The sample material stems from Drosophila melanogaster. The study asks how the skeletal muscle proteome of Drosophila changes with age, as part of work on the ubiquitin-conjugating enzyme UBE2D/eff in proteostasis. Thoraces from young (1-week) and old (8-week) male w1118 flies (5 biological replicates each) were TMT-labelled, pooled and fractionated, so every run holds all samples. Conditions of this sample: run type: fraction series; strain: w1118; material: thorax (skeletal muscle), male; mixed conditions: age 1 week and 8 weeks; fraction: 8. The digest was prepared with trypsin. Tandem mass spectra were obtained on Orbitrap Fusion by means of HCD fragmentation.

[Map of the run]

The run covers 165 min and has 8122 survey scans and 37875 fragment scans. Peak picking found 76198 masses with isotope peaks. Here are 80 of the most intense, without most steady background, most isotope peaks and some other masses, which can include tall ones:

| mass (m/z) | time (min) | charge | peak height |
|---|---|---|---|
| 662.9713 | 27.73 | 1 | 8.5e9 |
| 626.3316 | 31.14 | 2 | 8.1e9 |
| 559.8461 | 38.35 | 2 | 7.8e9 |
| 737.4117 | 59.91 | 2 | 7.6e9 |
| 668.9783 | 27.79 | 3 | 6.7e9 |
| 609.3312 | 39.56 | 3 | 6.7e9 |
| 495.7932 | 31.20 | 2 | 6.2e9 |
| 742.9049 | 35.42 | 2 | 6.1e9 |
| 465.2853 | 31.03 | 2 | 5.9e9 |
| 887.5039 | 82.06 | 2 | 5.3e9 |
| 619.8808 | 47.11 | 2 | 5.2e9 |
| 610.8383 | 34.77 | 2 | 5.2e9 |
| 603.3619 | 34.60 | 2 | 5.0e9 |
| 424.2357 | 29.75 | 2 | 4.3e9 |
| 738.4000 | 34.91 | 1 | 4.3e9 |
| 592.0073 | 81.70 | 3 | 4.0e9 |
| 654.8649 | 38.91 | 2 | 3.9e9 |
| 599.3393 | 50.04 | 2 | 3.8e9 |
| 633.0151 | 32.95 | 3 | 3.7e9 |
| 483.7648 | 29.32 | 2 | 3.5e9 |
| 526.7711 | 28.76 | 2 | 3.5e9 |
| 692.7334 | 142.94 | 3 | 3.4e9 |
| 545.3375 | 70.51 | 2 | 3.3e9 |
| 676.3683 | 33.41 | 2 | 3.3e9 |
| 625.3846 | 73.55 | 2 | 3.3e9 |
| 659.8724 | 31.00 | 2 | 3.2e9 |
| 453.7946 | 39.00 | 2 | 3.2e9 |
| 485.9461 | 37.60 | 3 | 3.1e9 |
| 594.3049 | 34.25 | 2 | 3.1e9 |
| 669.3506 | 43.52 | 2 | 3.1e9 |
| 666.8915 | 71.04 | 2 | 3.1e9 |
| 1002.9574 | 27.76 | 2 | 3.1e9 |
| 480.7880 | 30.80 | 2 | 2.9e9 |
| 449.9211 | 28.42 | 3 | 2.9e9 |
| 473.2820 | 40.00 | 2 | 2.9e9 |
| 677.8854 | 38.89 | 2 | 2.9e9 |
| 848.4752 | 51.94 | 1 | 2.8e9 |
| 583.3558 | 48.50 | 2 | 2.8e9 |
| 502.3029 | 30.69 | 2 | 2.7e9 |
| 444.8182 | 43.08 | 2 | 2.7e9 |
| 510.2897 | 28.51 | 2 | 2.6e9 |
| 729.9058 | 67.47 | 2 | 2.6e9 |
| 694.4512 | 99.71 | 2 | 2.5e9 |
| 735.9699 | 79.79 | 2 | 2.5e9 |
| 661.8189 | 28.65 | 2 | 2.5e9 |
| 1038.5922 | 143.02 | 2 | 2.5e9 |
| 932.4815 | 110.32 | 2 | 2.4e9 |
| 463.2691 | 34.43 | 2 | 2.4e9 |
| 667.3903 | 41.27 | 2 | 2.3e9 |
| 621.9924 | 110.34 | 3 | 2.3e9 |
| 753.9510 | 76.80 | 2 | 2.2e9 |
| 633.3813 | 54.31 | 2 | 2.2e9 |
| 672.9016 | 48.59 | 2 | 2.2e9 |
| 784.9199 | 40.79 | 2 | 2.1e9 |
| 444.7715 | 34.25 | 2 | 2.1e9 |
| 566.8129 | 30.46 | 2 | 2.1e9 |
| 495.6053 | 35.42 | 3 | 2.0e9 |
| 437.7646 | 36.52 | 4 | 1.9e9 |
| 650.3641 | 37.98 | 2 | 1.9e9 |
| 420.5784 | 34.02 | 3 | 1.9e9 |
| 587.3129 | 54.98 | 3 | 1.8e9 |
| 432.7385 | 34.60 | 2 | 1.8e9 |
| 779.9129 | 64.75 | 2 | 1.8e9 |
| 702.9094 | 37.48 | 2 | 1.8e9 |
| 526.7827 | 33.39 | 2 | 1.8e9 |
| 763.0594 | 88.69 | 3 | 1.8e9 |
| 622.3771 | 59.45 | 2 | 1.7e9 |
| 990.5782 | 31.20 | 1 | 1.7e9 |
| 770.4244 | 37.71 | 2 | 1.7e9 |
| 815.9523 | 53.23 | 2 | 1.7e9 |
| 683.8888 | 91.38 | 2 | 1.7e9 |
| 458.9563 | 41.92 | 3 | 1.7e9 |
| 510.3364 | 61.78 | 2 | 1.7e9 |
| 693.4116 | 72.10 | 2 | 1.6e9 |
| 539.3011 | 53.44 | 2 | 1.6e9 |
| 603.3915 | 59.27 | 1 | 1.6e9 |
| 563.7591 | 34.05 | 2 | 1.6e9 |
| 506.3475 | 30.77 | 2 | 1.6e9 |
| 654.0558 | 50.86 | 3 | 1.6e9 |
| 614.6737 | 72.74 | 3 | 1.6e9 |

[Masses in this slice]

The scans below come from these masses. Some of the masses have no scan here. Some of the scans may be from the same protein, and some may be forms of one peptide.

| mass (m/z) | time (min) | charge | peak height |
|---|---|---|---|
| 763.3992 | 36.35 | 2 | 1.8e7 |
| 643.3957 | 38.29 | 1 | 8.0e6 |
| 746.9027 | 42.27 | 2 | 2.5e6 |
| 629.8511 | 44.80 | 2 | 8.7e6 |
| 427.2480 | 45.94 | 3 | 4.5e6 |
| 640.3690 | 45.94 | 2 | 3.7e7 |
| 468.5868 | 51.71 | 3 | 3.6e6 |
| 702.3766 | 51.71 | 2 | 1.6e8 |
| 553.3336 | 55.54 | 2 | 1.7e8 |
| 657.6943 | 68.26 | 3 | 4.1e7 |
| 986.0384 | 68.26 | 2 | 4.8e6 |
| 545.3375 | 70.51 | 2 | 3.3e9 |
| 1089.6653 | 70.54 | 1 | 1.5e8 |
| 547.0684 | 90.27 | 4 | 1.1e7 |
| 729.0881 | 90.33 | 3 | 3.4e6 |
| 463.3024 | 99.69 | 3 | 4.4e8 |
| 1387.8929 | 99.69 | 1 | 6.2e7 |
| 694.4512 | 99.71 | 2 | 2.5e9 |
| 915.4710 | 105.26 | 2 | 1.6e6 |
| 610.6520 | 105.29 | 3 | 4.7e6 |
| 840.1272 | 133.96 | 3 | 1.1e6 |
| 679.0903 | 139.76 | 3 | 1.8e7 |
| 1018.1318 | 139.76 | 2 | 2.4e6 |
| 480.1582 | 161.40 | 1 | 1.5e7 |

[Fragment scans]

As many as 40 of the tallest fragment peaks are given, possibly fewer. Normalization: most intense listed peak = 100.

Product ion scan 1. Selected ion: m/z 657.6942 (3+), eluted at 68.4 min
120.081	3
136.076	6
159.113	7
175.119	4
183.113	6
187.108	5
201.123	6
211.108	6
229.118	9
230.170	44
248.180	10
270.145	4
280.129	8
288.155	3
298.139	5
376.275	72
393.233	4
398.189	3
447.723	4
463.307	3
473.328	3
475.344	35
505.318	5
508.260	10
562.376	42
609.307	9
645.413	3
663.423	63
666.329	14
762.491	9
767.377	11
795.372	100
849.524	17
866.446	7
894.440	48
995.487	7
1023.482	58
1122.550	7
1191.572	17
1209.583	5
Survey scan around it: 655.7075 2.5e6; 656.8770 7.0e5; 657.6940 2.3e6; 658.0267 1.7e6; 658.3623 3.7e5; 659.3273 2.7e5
Matches:
* (+229.16)-YDTGEVEVSVTSVK(+229.16): 99%
Fragment assignments: 376.28 is y_1 | 475.34 is y_2 | 562.38 is y_3 | 663.42 is y_4 | 762.49 is y_5 | 849.52 is y_6 | 393.23 is b_1 | 508.26 is b_2 | 609.31 is b_3 | 666.33 is b_4 | 795.37 is b_5 | 894.44 is b_6 | 1023.48 is b_7 | 1122.55 is b_8 | 1209.58 is b_9 | 645.41 is y_4-H2O | 1191.57 is b_9-H2O | 767.38 is a_5 | 866.45 is a_6 | 995.49 is a_7 | 159.11 is VS-CO internal | 183.11 is VT-H2O internal | 187.11 is VS internal | 201.12 is VT internal | 211.11 is EV-H2O internal | 229.12 is EV internal | 270.15 is SVT-H2O internal | 288.16 is SVT internal | 136.08 is immonium Y | 230.17 is whole tag

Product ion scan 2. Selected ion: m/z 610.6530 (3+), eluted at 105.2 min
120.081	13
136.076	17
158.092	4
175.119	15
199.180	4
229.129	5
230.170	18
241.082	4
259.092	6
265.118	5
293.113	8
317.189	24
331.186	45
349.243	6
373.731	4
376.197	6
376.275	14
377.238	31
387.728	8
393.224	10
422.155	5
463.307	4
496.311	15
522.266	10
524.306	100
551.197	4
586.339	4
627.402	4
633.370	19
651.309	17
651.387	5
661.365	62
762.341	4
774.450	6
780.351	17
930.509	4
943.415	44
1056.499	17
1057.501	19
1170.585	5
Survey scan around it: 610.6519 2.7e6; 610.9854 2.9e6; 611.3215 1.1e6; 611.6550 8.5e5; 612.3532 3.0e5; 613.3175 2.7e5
Matches:
* (+229.16)-FFHLIYEEEFAR: 99%
Fragment assignments: 175.12 is y_1 | 393.22 is y_3 | 522.27 is y_4 | 651.31 is y_5 | 780.35 is y_6 | 943.42 is y_7 | 1056.50 is y_8 | 377.24 is b_1 | 524.31 is b_2 | 661.37 is b_3 | 331.19 is b_3 2+ | 774.45 is b_4 | 387.73 is b_4 2+ | 158.09 is y_1-NH3 | 229.13 is y_2-NH3 | 376.20 is y_3-NH3 | 762.34 is y_6-H2O | 349.24 is a_1 | 496.31 is a_2 | 633.37 is a_3 | 241.08 is EE-H2O internal | 259.09 is EE internal | 265.12 is YE-CO internal | 293.11 is YE internal | 422.16 is YEE internal | 551.20 is YEEE internal | 120.08 is immonium F | 136.08 is immonium Y | 230.17 is whole tag | 1057.50 is y_8 M+1

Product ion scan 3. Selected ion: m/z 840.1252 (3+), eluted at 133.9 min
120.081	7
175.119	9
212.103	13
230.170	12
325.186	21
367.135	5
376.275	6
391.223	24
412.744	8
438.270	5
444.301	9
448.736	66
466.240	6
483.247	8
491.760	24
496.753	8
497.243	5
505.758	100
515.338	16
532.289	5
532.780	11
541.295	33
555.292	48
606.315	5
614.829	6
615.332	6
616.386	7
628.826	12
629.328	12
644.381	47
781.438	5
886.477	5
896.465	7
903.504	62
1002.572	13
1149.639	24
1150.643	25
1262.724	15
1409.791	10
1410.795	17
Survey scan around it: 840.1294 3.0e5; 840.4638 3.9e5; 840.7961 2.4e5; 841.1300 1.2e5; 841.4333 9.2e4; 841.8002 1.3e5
Matches:
* (+229.16)-TIAEHDNVFIFVPNLIGYAR: 99%
Fragment assignments: 175.12 is y_1 | 466.24 is y_4 | 903.50 is y_8 | 1002.57 is y_9 | 1149.64 is y_10 | 1262.72 is y_11 | 1409.79 is y_12 | 444.30 is b_2 | 515.34 is b_3 | 644.38 is b_4 | 781.44 is b_5 | 391.22 is b_5 2+ | 896.47 is b_6 | 448.74 is b_6 2+ | 505.76 is b_7 2+ | 555.29 is b_8 2+ | 628.83 is b_9 2+ | 886.48 is y_8-NH3 | 496.75 is b_7-H2O 2+ | 497.24 is b_7-NH3 2+ | 616.39 is a_4 | 212.10 is PN internal | 325.19 is PNL internal | 367.14 is HDN internal | 438.27 is PNLI internal | 120.08 is immonium F | 230.17 is whole tag | 629.33 is b_9 2+ M+1 | 1150.64 is y_10 M+1 | 1410.80 is y_12 M+1

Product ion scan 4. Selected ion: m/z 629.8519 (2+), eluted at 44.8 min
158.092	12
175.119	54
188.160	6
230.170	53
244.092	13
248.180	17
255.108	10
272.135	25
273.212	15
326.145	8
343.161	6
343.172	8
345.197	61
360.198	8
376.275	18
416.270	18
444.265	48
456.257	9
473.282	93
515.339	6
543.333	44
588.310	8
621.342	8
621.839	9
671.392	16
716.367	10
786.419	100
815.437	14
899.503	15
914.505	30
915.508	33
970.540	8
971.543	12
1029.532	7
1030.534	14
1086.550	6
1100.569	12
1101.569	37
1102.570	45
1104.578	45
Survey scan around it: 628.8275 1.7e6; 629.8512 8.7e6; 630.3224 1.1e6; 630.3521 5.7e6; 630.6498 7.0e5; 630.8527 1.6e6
Matches:
* (+229.16)-DVVQDLANR: 99%
Fragment assignments: 175.12 is y_1 | 360.20 is y_3 | 473.28 is y_4 | 588.31 is y_5 | 716.37 is y_6 | 815.44 is y_7 | 914.51 is y_8 | 345.20 is b_1 | 444.27 is b_2 | 543.33 is b_3 | 671.39 is b_4 | 786.42 is b_5 | 899.50 is b_6 | 970.54 is b_7 | 158.09 is y_1-NH3 | 272.14 is y_2-NH3 | 343.17 is y_3-NH3 | 456.26 is y_4-NH3 | 416.27 is a_2 | 515.34 is a_3 | 621.34 is p-NH3 2+ | 244.09 is QD internal | 343.16 is VQD internal | 230.17 is whole tag | 621.84 is p-NH3 2+ M+1 | 915.51 is y_8 M+1

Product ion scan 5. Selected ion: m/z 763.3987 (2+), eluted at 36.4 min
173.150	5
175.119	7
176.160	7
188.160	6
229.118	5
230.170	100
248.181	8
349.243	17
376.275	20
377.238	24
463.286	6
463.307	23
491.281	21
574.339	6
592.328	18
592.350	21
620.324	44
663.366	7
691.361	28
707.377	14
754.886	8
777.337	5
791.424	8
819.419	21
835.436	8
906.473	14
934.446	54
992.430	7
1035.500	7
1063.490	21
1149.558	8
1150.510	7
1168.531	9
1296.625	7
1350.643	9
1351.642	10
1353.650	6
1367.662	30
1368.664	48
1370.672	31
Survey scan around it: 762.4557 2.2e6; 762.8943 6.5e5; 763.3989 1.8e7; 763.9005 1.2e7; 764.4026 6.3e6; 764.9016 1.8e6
Matches:
* (+229.16)-FNEAQDESK(+229.16): 99%
Fragment assignments: 376.28 is y_1 | 463.31 is y_2 | 592.35 is y_3 | 707.38 is y_4 | 835.44 is y_5 | 906.47 is y_6 | 1149.56 is y_8 | 377.24 is b_1 | 491.28 is b_2 | 620.32 is b_3 | 691.36 is b_4 | 819.42 is b_5 | 934.45 is b_6 | 1063.49 is b_7 | 1150.51 is b_8 | 574.34 is y_3-H2O | 349.24 is a_1 | 463.29 is a_2 | 592.33 is a_3 | 663.37 is a_4 | 791.42 is a_5 | 1035.50 is a_7 | 754.89 is p-NH3 2+ | 230.17 is whole tag

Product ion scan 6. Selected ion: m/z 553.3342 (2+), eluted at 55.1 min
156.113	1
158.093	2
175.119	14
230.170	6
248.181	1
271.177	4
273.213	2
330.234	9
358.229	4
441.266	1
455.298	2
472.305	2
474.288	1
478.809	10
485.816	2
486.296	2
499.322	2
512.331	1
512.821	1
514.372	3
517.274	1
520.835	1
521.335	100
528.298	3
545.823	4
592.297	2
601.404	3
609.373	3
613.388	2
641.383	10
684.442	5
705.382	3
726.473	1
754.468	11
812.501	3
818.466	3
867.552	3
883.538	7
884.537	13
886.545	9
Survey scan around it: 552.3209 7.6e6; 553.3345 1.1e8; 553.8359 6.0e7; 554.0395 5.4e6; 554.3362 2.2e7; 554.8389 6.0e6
Matches:
* (+229.16)-QM(+15.99)SLLLR: 99%
Fragment assignments: 175.12 is y_1 | 514.37 is y_4 | 601.40 is y_5 | 358.23 is b_1 | 592.30 is b_3 | 705.38 is b_4 | 818.47 is b_5 | 158.09 is y_1-NH3 | 271.18 is y_2-NH3 | 684.44 is y_6-CH4SO | 441.27 is b_2-CH4SO | 528.30 is b_3-CH4SO | 641.38 is b_4-CH4SO | 754.47 is b_5-CH4SO | 867.55 is b_6-CH4SO | 330.23 is a_1 | 521.34 is p-CH4SO 2+ | 230.17 is whole tag

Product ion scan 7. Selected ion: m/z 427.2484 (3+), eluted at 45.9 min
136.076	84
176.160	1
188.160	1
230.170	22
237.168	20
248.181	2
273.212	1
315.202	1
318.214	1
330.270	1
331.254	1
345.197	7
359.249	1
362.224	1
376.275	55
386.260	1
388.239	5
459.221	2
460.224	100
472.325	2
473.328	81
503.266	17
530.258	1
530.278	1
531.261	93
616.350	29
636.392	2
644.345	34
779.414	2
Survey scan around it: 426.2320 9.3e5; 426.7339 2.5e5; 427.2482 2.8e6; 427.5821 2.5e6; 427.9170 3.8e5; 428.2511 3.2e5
Matches:
* (+229.16)-DDALYPK(+229.16): 99%
Fragment assignments: 376.28 is y_1 | 473.33 is y_2 | 237.17 is y_2 2+ | 636.39 is y_3 | 345.20 is b_1 | 460.22 is b_2 | 531.26 is b_3 | 644.35 is b_4 | 359.25 is y_1-NH3 | 503.27 is a_3 | 616.35 is a_4 | 136.08 is immonium Y | 230.17 is whole tag

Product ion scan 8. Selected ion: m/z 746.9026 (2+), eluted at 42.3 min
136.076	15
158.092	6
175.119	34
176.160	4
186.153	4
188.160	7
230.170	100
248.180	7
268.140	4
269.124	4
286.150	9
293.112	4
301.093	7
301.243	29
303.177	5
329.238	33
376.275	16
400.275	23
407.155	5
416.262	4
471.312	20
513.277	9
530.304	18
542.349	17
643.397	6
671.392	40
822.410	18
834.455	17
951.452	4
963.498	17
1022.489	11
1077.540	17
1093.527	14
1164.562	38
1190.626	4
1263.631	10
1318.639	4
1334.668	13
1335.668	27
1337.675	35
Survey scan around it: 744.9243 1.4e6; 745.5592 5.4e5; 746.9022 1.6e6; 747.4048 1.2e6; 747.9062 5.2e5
Matches:
* (+229.16)-VAAAEYENLQR: 99%
Fragment assignments: 175.12 is y_1 | 303.18 is y_2 | 416.26 is y_3 | 530.30 is y_4 | 822.41 is y_6 | 951.45 is y_7 | 1022.49 is y_8 | 1093.53 is y_9 | 1164.56 is y_10 | 329.24 is b_1 | 400.28 is b_2 | 471.31 is b_3 | 542.35 is b_4 | 671.39 is b_5 | 834.46 is b_6 | 963.50 is b_7 | 1077.54 is b_8 | 1190.63 is b_9 | 158.09 is y_1-NH3 | 286.15 is y_2-NH3 | 513.28 is y_4-NH3 | 301.24 is a_1 | 643.40 is a_5 | 293.11 is EY internal | 407.16 is YEN internal | 136.08 is immonium Y | 230.17 is whole tag

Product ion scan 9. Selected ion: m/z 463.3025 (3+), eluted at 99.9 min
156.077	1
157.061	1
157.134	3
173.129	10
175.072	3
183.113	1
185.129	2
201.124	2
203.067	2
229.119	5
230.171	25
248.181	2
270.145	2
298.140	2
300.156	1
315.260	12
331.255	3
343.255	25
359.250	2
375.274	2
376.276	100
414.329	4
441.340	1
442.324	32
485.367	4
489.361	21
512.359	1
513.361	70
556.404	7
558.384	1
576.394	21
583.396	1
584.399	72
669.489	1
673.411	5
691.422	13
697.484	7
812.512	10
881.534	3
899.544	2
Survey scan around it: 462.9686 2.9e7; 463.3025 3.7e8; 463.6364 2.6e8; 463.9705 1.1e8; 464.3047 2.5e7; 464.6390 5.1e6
Matches:
* (+229.16)-IVAALDSIK(+229.16): 99%
Fragment assignments: 376.28 is y_1 | 489.36 is y_2 | 576.39 is y_3 | 691.42 is y_4 | 343.26 is b_1 | 442.32 is b_2 | 513.36 is b_3 | 584.40 is b_4 | 697.48 is b_5 | 812.51 is b_6 | 899.54 is b_7 | 359.25 is y_1-NH3 | 558.38 is y_3-H2O | 673.41 is y_4-H2O | 881.53 is b_7-H2O | 315.26 is a_1 | 414.33 is a_2 | 485.37 is a_3 | 556.40 is a_4 | 669.49 is a_5 | 157.13 is AL-CO internal | 173.13 is SI-CO internal | 175.07 is DS-CO internal | 183.11 is SI-H2O internal | 185.13 is AL internal | 201.12 is SI internal | 203.07 is DS internal | 229.12 is LD internal | 300.16 is ALD internal | 230.17 is whole tag

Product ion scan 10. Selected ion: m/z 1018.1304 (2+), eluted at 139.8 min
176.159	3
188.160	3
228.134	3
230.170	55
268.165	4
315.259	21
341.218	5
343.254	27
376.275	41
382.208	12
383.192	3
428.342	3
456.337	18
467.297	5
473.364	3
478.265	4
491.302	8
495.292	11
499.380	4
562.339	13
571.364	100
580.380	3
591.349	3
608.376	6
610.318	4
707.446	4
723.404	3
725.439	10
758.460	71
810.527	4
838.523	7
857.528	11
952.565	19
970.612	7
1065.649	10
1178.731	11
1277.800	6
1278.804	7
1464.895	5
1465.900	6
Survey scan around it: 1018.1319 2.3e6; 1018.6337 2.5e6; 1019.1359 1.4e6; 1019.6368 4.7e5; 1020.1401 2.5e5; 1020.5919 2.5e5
Matches:
* (+229.16)-ILDPGLNILVPVADK(+229.16): 99%
Fragment assignments: 376.28 is y_1 | 491.30 is y_2 | 562.34 is y_3 | 758.46 is y_5 | 857.53 is y_6 | 970.61 is y_7 | 1464.90 is y_12 | 343.25 is b_1 | 456.34 is b_2 | 571.36 is b_3 | 725.44 is b_5 | 838.52 is b_6 | 952.57 is b_7 | 1065.65 is b_8 | 1178.73 is b_9 | 1277.80 is b_10 | 315.26 is a_1 | 428.34 is a_2 | 810.53 is a_6 | 228.13 is LN internal | 268.17 is PGL internal | 341.22 is LNI internal | 382.21 is PGLN internal | 383.19 is LDPG internal | 495.29 is PGLNI internal | 608.38 is PGLNIL internal | 230.17 is whole tag | 1278.80 is b_10 M+1 | 1465.90 is y_12 M+1

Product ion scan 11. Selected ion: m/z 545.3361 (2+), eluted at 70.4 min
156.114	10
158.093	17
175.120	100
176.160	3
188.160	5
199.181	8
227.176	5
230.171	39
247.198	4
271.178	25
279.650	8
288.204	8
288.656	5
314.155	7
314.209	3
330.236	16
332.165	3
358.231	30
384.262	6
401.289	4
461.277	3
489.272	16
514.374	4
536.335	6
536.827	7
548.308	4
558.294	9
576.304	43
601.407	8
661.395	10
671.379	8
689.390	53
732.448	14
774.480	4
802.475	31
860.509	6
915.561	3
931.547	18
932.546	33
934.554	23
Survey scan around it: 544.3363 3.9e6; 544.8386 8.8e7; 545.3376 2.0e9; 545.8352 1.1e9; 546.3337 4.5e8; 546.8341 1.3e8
Compared with scan 6, this peptide measures about 16.00 Da lighter. The peaks in common include that scan's b_1, y_1, y_4 and y_5. Moved by the same mass: scan 6's b_3 to 576.30, b_4 to 689.39, b_5 to 802.48.
Matches:
* (+229.16)-QMSLLLR: 99%
Fragment assignments: 175.12 is y_1 | 288.20 is y_2 | 401.29 is y_3 | 514.37 is y_4 | 601.41 is y_5 | 732.45 is y_6 | 358.23 is b_1 | 489.27 is b_2 | 576.30 is b_3 | 689.39 is b_4 | 802.48 is b_5 | 915.56 is b_6 | 158.09 is y_1-NH3 | 271.18 is y_2-NH3 | 384.26 is y_3-NH3 | 558.29 is b_3-H2O | 671.38 is b_4-H2O | 330.24 is a_1 | 461.28 is a_2 | 548.31 is a_3 | 661.40 is a_4 | 774.48 is a_5 | 536.34 is p-H2O 2+ | 536.83 is p-NH3 2+ | 199.18 is LL-CO internal | 227.18 is LL internal | 314.16 is MSL-H2O internal | 314.21 is SLL internal | 332.17 is MSL internal | 230.17 is whole tag

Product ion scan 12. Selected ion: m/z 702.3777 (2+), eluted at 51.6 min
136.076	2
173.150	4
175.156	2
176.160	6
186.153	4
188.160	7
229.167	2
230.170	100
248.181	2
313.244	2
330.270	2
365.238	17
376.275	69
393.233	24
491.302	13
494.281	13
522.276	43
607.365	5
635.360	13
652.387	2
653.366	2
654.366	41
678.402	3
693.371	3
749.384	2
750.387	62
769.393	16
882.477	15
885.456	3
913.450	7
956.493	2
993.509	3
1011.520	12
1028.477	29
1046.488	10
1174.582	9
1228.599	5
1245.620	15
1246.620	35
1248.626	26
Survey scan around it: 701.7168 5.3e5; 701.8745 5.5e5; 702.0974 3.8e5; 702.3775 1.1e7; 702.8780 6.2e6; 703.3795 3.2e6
Matches:
* (+229.16)-YELDYDK(+229.16): 99%
Fragment assignments: 376.28 is y_1 | 491.30 is y_2 | 654.37 is y_3 | 769.39 is y_4 | 882.48 is y_5 | 1011.52 is y_6 | 393.23 is b_1 | 522.28 is b_2 | 635.36 is b_3 | 750.39 is b_4 | 913.45 is b_5 | 1028.48 is b_6 | 993.51 is y_6-H2O | 365.24 is a_1 | 494.28 is a_2 | 607.37 is a_3 | 885.46 is a_5 | 693.37 is p-H2O 2+ | 136.08 is immonium Y | 230.17 is whole tag

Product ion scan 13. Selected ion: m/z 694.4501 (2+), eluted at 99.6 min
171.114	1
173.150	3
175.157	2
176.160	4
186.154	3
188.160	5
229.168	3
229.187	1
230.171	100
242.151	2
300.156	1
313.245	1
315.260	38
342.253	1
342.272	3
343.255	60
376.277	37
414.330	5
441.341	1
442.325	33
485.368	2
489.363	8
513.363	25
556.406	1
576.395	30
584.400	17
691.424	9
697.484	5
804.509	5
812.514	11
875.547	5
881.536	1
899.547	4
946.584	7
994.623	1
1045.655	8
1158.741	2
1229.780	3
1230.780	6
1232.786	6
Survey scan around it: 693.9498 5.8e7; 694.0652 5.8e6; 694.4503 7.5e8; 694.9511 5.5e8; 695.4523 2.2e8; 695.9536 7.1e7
The same neutral mass as scan 9, at another charge and at about the same time. The peaks in common include scan 9's b_4, b_5, b_6, b_7, y_1, y_2, y_3 and y_4.
Matches:
* (+229.16)-IVAALDSIK(+229.16): 99%
Fragment assignments: 376.28 is y_1 | 489.36 is y_2 | 576.40 is y_3 | 691.42 is y_4 | 804.51 is y_5 | 875.55 is y_6 | 946.58 is y_7 | 1045.66 is y_8 | 343.26 is b_1 | 442.33 is b_2 | 513.36 is b_3 | 584.40 is b_4 | 697.48 is b_5 | 812.51 is b_6 | 899.55 is b_7 | 881.54 is b_7-H2O | 994.62 is b_8-H2O | 315.26 is a_1 | 414.33 is a_2 | 485.37 is a_3 | 556.41 is a_4 | 171.11 is VA internal | 242.15 is VAA internal | 300.16 is ALD internal | 230.17 is whole tag

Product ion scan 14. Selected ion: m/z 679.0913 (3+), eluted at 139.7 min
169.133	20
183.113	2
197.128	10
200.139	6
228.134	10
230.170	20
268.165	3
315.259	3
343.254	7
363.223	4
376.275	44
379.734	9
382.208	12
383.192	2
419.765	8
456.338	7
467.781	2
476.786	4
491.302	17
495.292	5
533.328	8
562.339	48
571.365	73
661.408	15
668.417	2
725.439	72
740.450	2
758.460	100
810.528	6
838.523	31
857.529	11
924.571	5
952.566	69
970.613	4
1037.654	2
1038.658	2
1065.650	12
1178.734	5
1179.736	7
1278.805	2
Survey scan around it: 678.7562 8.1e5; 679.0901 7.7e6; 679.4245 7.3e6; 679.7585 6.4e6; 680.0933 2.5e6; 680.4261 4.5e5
Same neutral mass as scan 10, in a different charge state and at about the same time. Shared peaks include scan 10's b_8, b_9, y_1, y_2, y_3, y_5, y_6 and y_7.
Matches:
* (+229.16)-ILDPGLNILVPVADK(+229.16): 99%
Fragment assignments: 376.28 is y_1 | 491.30 is y_2 | 562.34 is y_3 | 661.41 is y_4 | 758.46 is y_5 | 379.73 is y_5 2+ | 857.53 is y_6 | 970.61 is y_7 | 343.25 is b_1 | 456.34 is b_2 | 571.37 is b_3 | 668.42 is b_4 | 725.44 is b_5 | 838.52 is b_6 | 952.57 is b_7 | 1065.65 is b_8 | 1178.73 is b_9 | 740.45 is y_5-H2O | 1179.74 is y_9-H2O | 315.26 is a_1 | 810.53 is a_6 | 924.57 is a_7 | 1037.65 is a_8 | 169.13 is VP-CO internal | 197.13 is VP internal | 200.14 is LN-CO internal | 228.13 is LN internal | 268.17 is PGL internal | 382.21 is PGLN internal | 383.19 is LDPG internal | 495.29 is PGLNI internal | 230.17 is whole tag | 1038.66 is a_8 M+1

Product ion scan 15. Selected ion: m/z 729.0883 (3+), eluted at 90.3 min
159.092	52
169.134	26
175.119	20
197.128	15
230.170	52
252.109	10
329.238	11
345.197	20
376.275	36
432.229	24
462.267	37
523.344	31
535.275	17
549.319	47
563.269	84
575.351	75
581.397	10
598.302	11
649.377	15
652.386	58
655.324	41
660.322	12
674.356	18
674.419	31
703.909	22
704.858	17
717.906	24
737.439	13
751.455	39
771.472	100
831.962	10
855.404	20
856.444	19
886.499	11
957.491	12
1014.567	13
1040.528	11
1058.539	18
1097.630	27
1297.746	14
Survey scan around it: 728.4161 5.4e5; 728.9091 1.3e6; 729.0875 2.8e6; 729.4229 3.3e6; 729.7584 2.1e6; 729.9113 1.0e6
Matches:
* (+229.16)-VIRPTWDLSHVEFK(+229.16): 99%
Fragment assignments: 376.28 is y_1 | 523.34 is y_2 | 652.39 is y_3 | 751.46 is y_4 | 329.24 is b_1 | 1097.63 is b_7 | 549.32 is b_7 2+ | 1297.75 is b_9 | 649.38 is b_9 2+ | 717.91 is b_10 2+ | 831.96 is b_12 2+ | 581.40 is b_3-NH3 | 159.09 is immonium W | 230.17 is whole tag

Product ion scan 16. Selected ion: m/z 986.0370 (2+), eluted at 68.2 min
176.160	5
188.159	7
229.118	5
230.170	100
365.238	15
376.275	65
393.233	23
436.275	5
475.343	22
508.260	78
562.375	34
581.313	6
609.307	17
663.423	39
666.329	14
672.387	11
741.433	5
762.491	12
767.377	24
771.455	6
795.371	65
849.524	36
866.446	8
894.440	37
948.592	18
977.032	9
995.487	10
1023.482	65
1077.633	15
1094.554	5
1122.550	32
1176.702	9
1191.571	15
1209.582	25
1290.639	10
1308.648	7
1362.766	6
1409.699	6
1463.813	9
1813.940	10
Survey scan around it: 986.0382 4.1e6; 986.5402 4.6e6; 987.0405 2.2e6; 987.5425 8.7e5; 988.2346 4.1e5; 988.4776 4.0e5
The same neutral mass as scan 1, at another charge and at about the same time. Shared peaks include that scan's b_8, b_9, y_1, y_2, y_3, y_4, y_5 and y_6.
Matches:
* (+229.16)-YDTGEVEVSVTSVK(+229.16): 99%
Fragment assignments: 376.28 is y_1 | 475.34 is y_2 | 562.38 is y_3 | 663.42 is y_4 | 762.49 is y_5 | 849.52 is y_6 | 948.59 is y_7 | 1077.63 is y_8 | 1176.70 is y_9 | 1362.77 is y_11 | 1463.81 is y_12 | 393.23 is b_1 | 508.26 is b_2 | 609.31 is b_3 | 666.33 is b_4 | 795.37 is b_5 | 894.44 is b_6 | 1023.48 is b_7 | 1122.55 is b_8 | 1209.58 is b_9 | 1308.65 is b_10 | 1409.70 is b_11 | 1191.57 is b_9-H2O | 1290.64 is b_10-H2O | 365.24 is a_1 | 581.31 is a_3 | 767.38 is a_5 | 866.45 is a_6 | 995.49 is a_7 | 1094.55 is a_8 | 977.03 is p-H2O 2+ | 229.12 is EV internal | 230.17 is whole tag

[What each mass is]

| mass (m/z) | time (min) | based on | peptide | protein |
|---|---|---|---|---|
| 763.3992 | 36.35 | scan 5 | (+229.16)-FNEAQDESK(+229.16) | blw |
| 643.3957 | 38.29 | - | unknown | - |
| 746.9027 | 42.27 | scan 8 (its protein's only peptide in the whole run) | (+229.16)-VAAAEYENLQR | AT10315p (Q8MSP0) (rests on one peptide) |
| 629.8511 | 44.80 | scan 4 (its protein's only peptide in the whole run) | (+229.16)-DVVQDLANR | shakB (rests on one peptide) |
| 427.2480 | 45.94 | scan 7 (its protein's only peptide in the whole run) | (+229.16)-DDALYPK(+229.16) | GstD3 (rests on one peptide) |
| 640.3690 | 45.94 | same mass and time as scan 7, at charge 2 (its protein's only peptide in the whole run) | (+229.16)-DDALYPK(+229.16) | GstD3 (rests on one peptide) |
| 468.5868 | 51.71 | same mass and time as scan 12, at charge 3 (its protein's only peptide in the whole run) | (+229.16)-YELDYDK(+229.16) | IP11040p (Q9VGF3) (rests on one peptide) |
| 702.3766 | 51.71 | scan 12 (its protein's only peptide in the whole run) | (+229.16)-YELDYDK(+229.16) | IP11040p (Q9VGF3) (rests on one peptide) |
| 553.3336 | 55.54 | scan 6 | (+229.16)-QM(+15.99)SLLLR | blw |
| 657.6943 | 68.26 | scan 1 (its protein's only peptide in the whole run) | (+229.16)-YDTGEVEVSVTSVK(+229.16) | AspRS-m (rests on one peptide) |
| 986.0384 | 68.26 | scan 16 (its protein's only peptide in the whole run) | (+229.16)-YDTGEVEVSVTSVK(+229.16) | AspRS-m (rests on one peptide) |
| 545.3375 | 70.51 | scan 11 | (+229.16)-QMSLLLR | blw |
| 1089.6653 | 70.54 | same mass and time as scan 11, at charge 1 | (+229.16)-QMSLLLR | blw |
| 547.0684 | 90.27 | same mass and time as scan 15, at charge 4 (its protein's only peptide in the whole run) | (+229.16)-VIRPTWDLSHVEFK(+229.16) | eas (rests on one peptide) |
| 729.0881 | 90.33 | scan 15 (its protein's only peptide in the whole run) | (+229.16)-VIRPTWDLSHVEFK(+229.16) | eas (rests on one peptide) |
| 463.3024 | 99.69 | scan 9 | (+229.16)-IVAALDSIK(+229.16) | Pgk |
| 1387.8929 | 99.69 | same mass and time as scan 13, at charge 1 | (+229.16)-IVAALDSIK(+229.16) | Pgk |
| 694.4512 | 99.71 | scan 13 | (+229.16)-IVAALDSIK(+229.16) | Pgk |
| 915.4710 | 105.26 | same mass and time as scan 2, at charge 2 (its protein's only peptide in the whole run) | (+229.16)-FFHLIYEEEFAR | eIF3i (rests on one peptide) |
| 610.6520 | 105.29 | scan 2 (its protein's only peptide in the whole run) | (+229.16)-FFHLIYEEEFAR | eIF3i (rests on one peptide) |
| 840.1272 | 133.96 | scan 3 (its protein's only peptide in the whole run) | (+229.16)-TIAEHDNVFIFVPNLIGYAR | Pis (rests on one peptide) |
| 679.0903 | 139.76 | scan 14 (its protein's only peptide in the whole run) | (+229.16)-ILDPGLNILVPVADK(+229.16) | Stoml2 (rests on one peptide) |
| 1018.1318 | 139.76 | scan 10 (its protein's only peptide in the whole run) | (+229.16)-ILDPGLNILVPVADK(+229.16) | Stoml2 (rests on one peptide) |
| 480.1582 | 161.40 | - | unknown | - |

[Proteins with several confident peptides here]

- Scans 5, 6 and 11: 2 peptides of ATP synthase subunit alpha, mitochondrial (blw, P35381). These scans cover residues 231-239 and 322-328 of its 552 residues.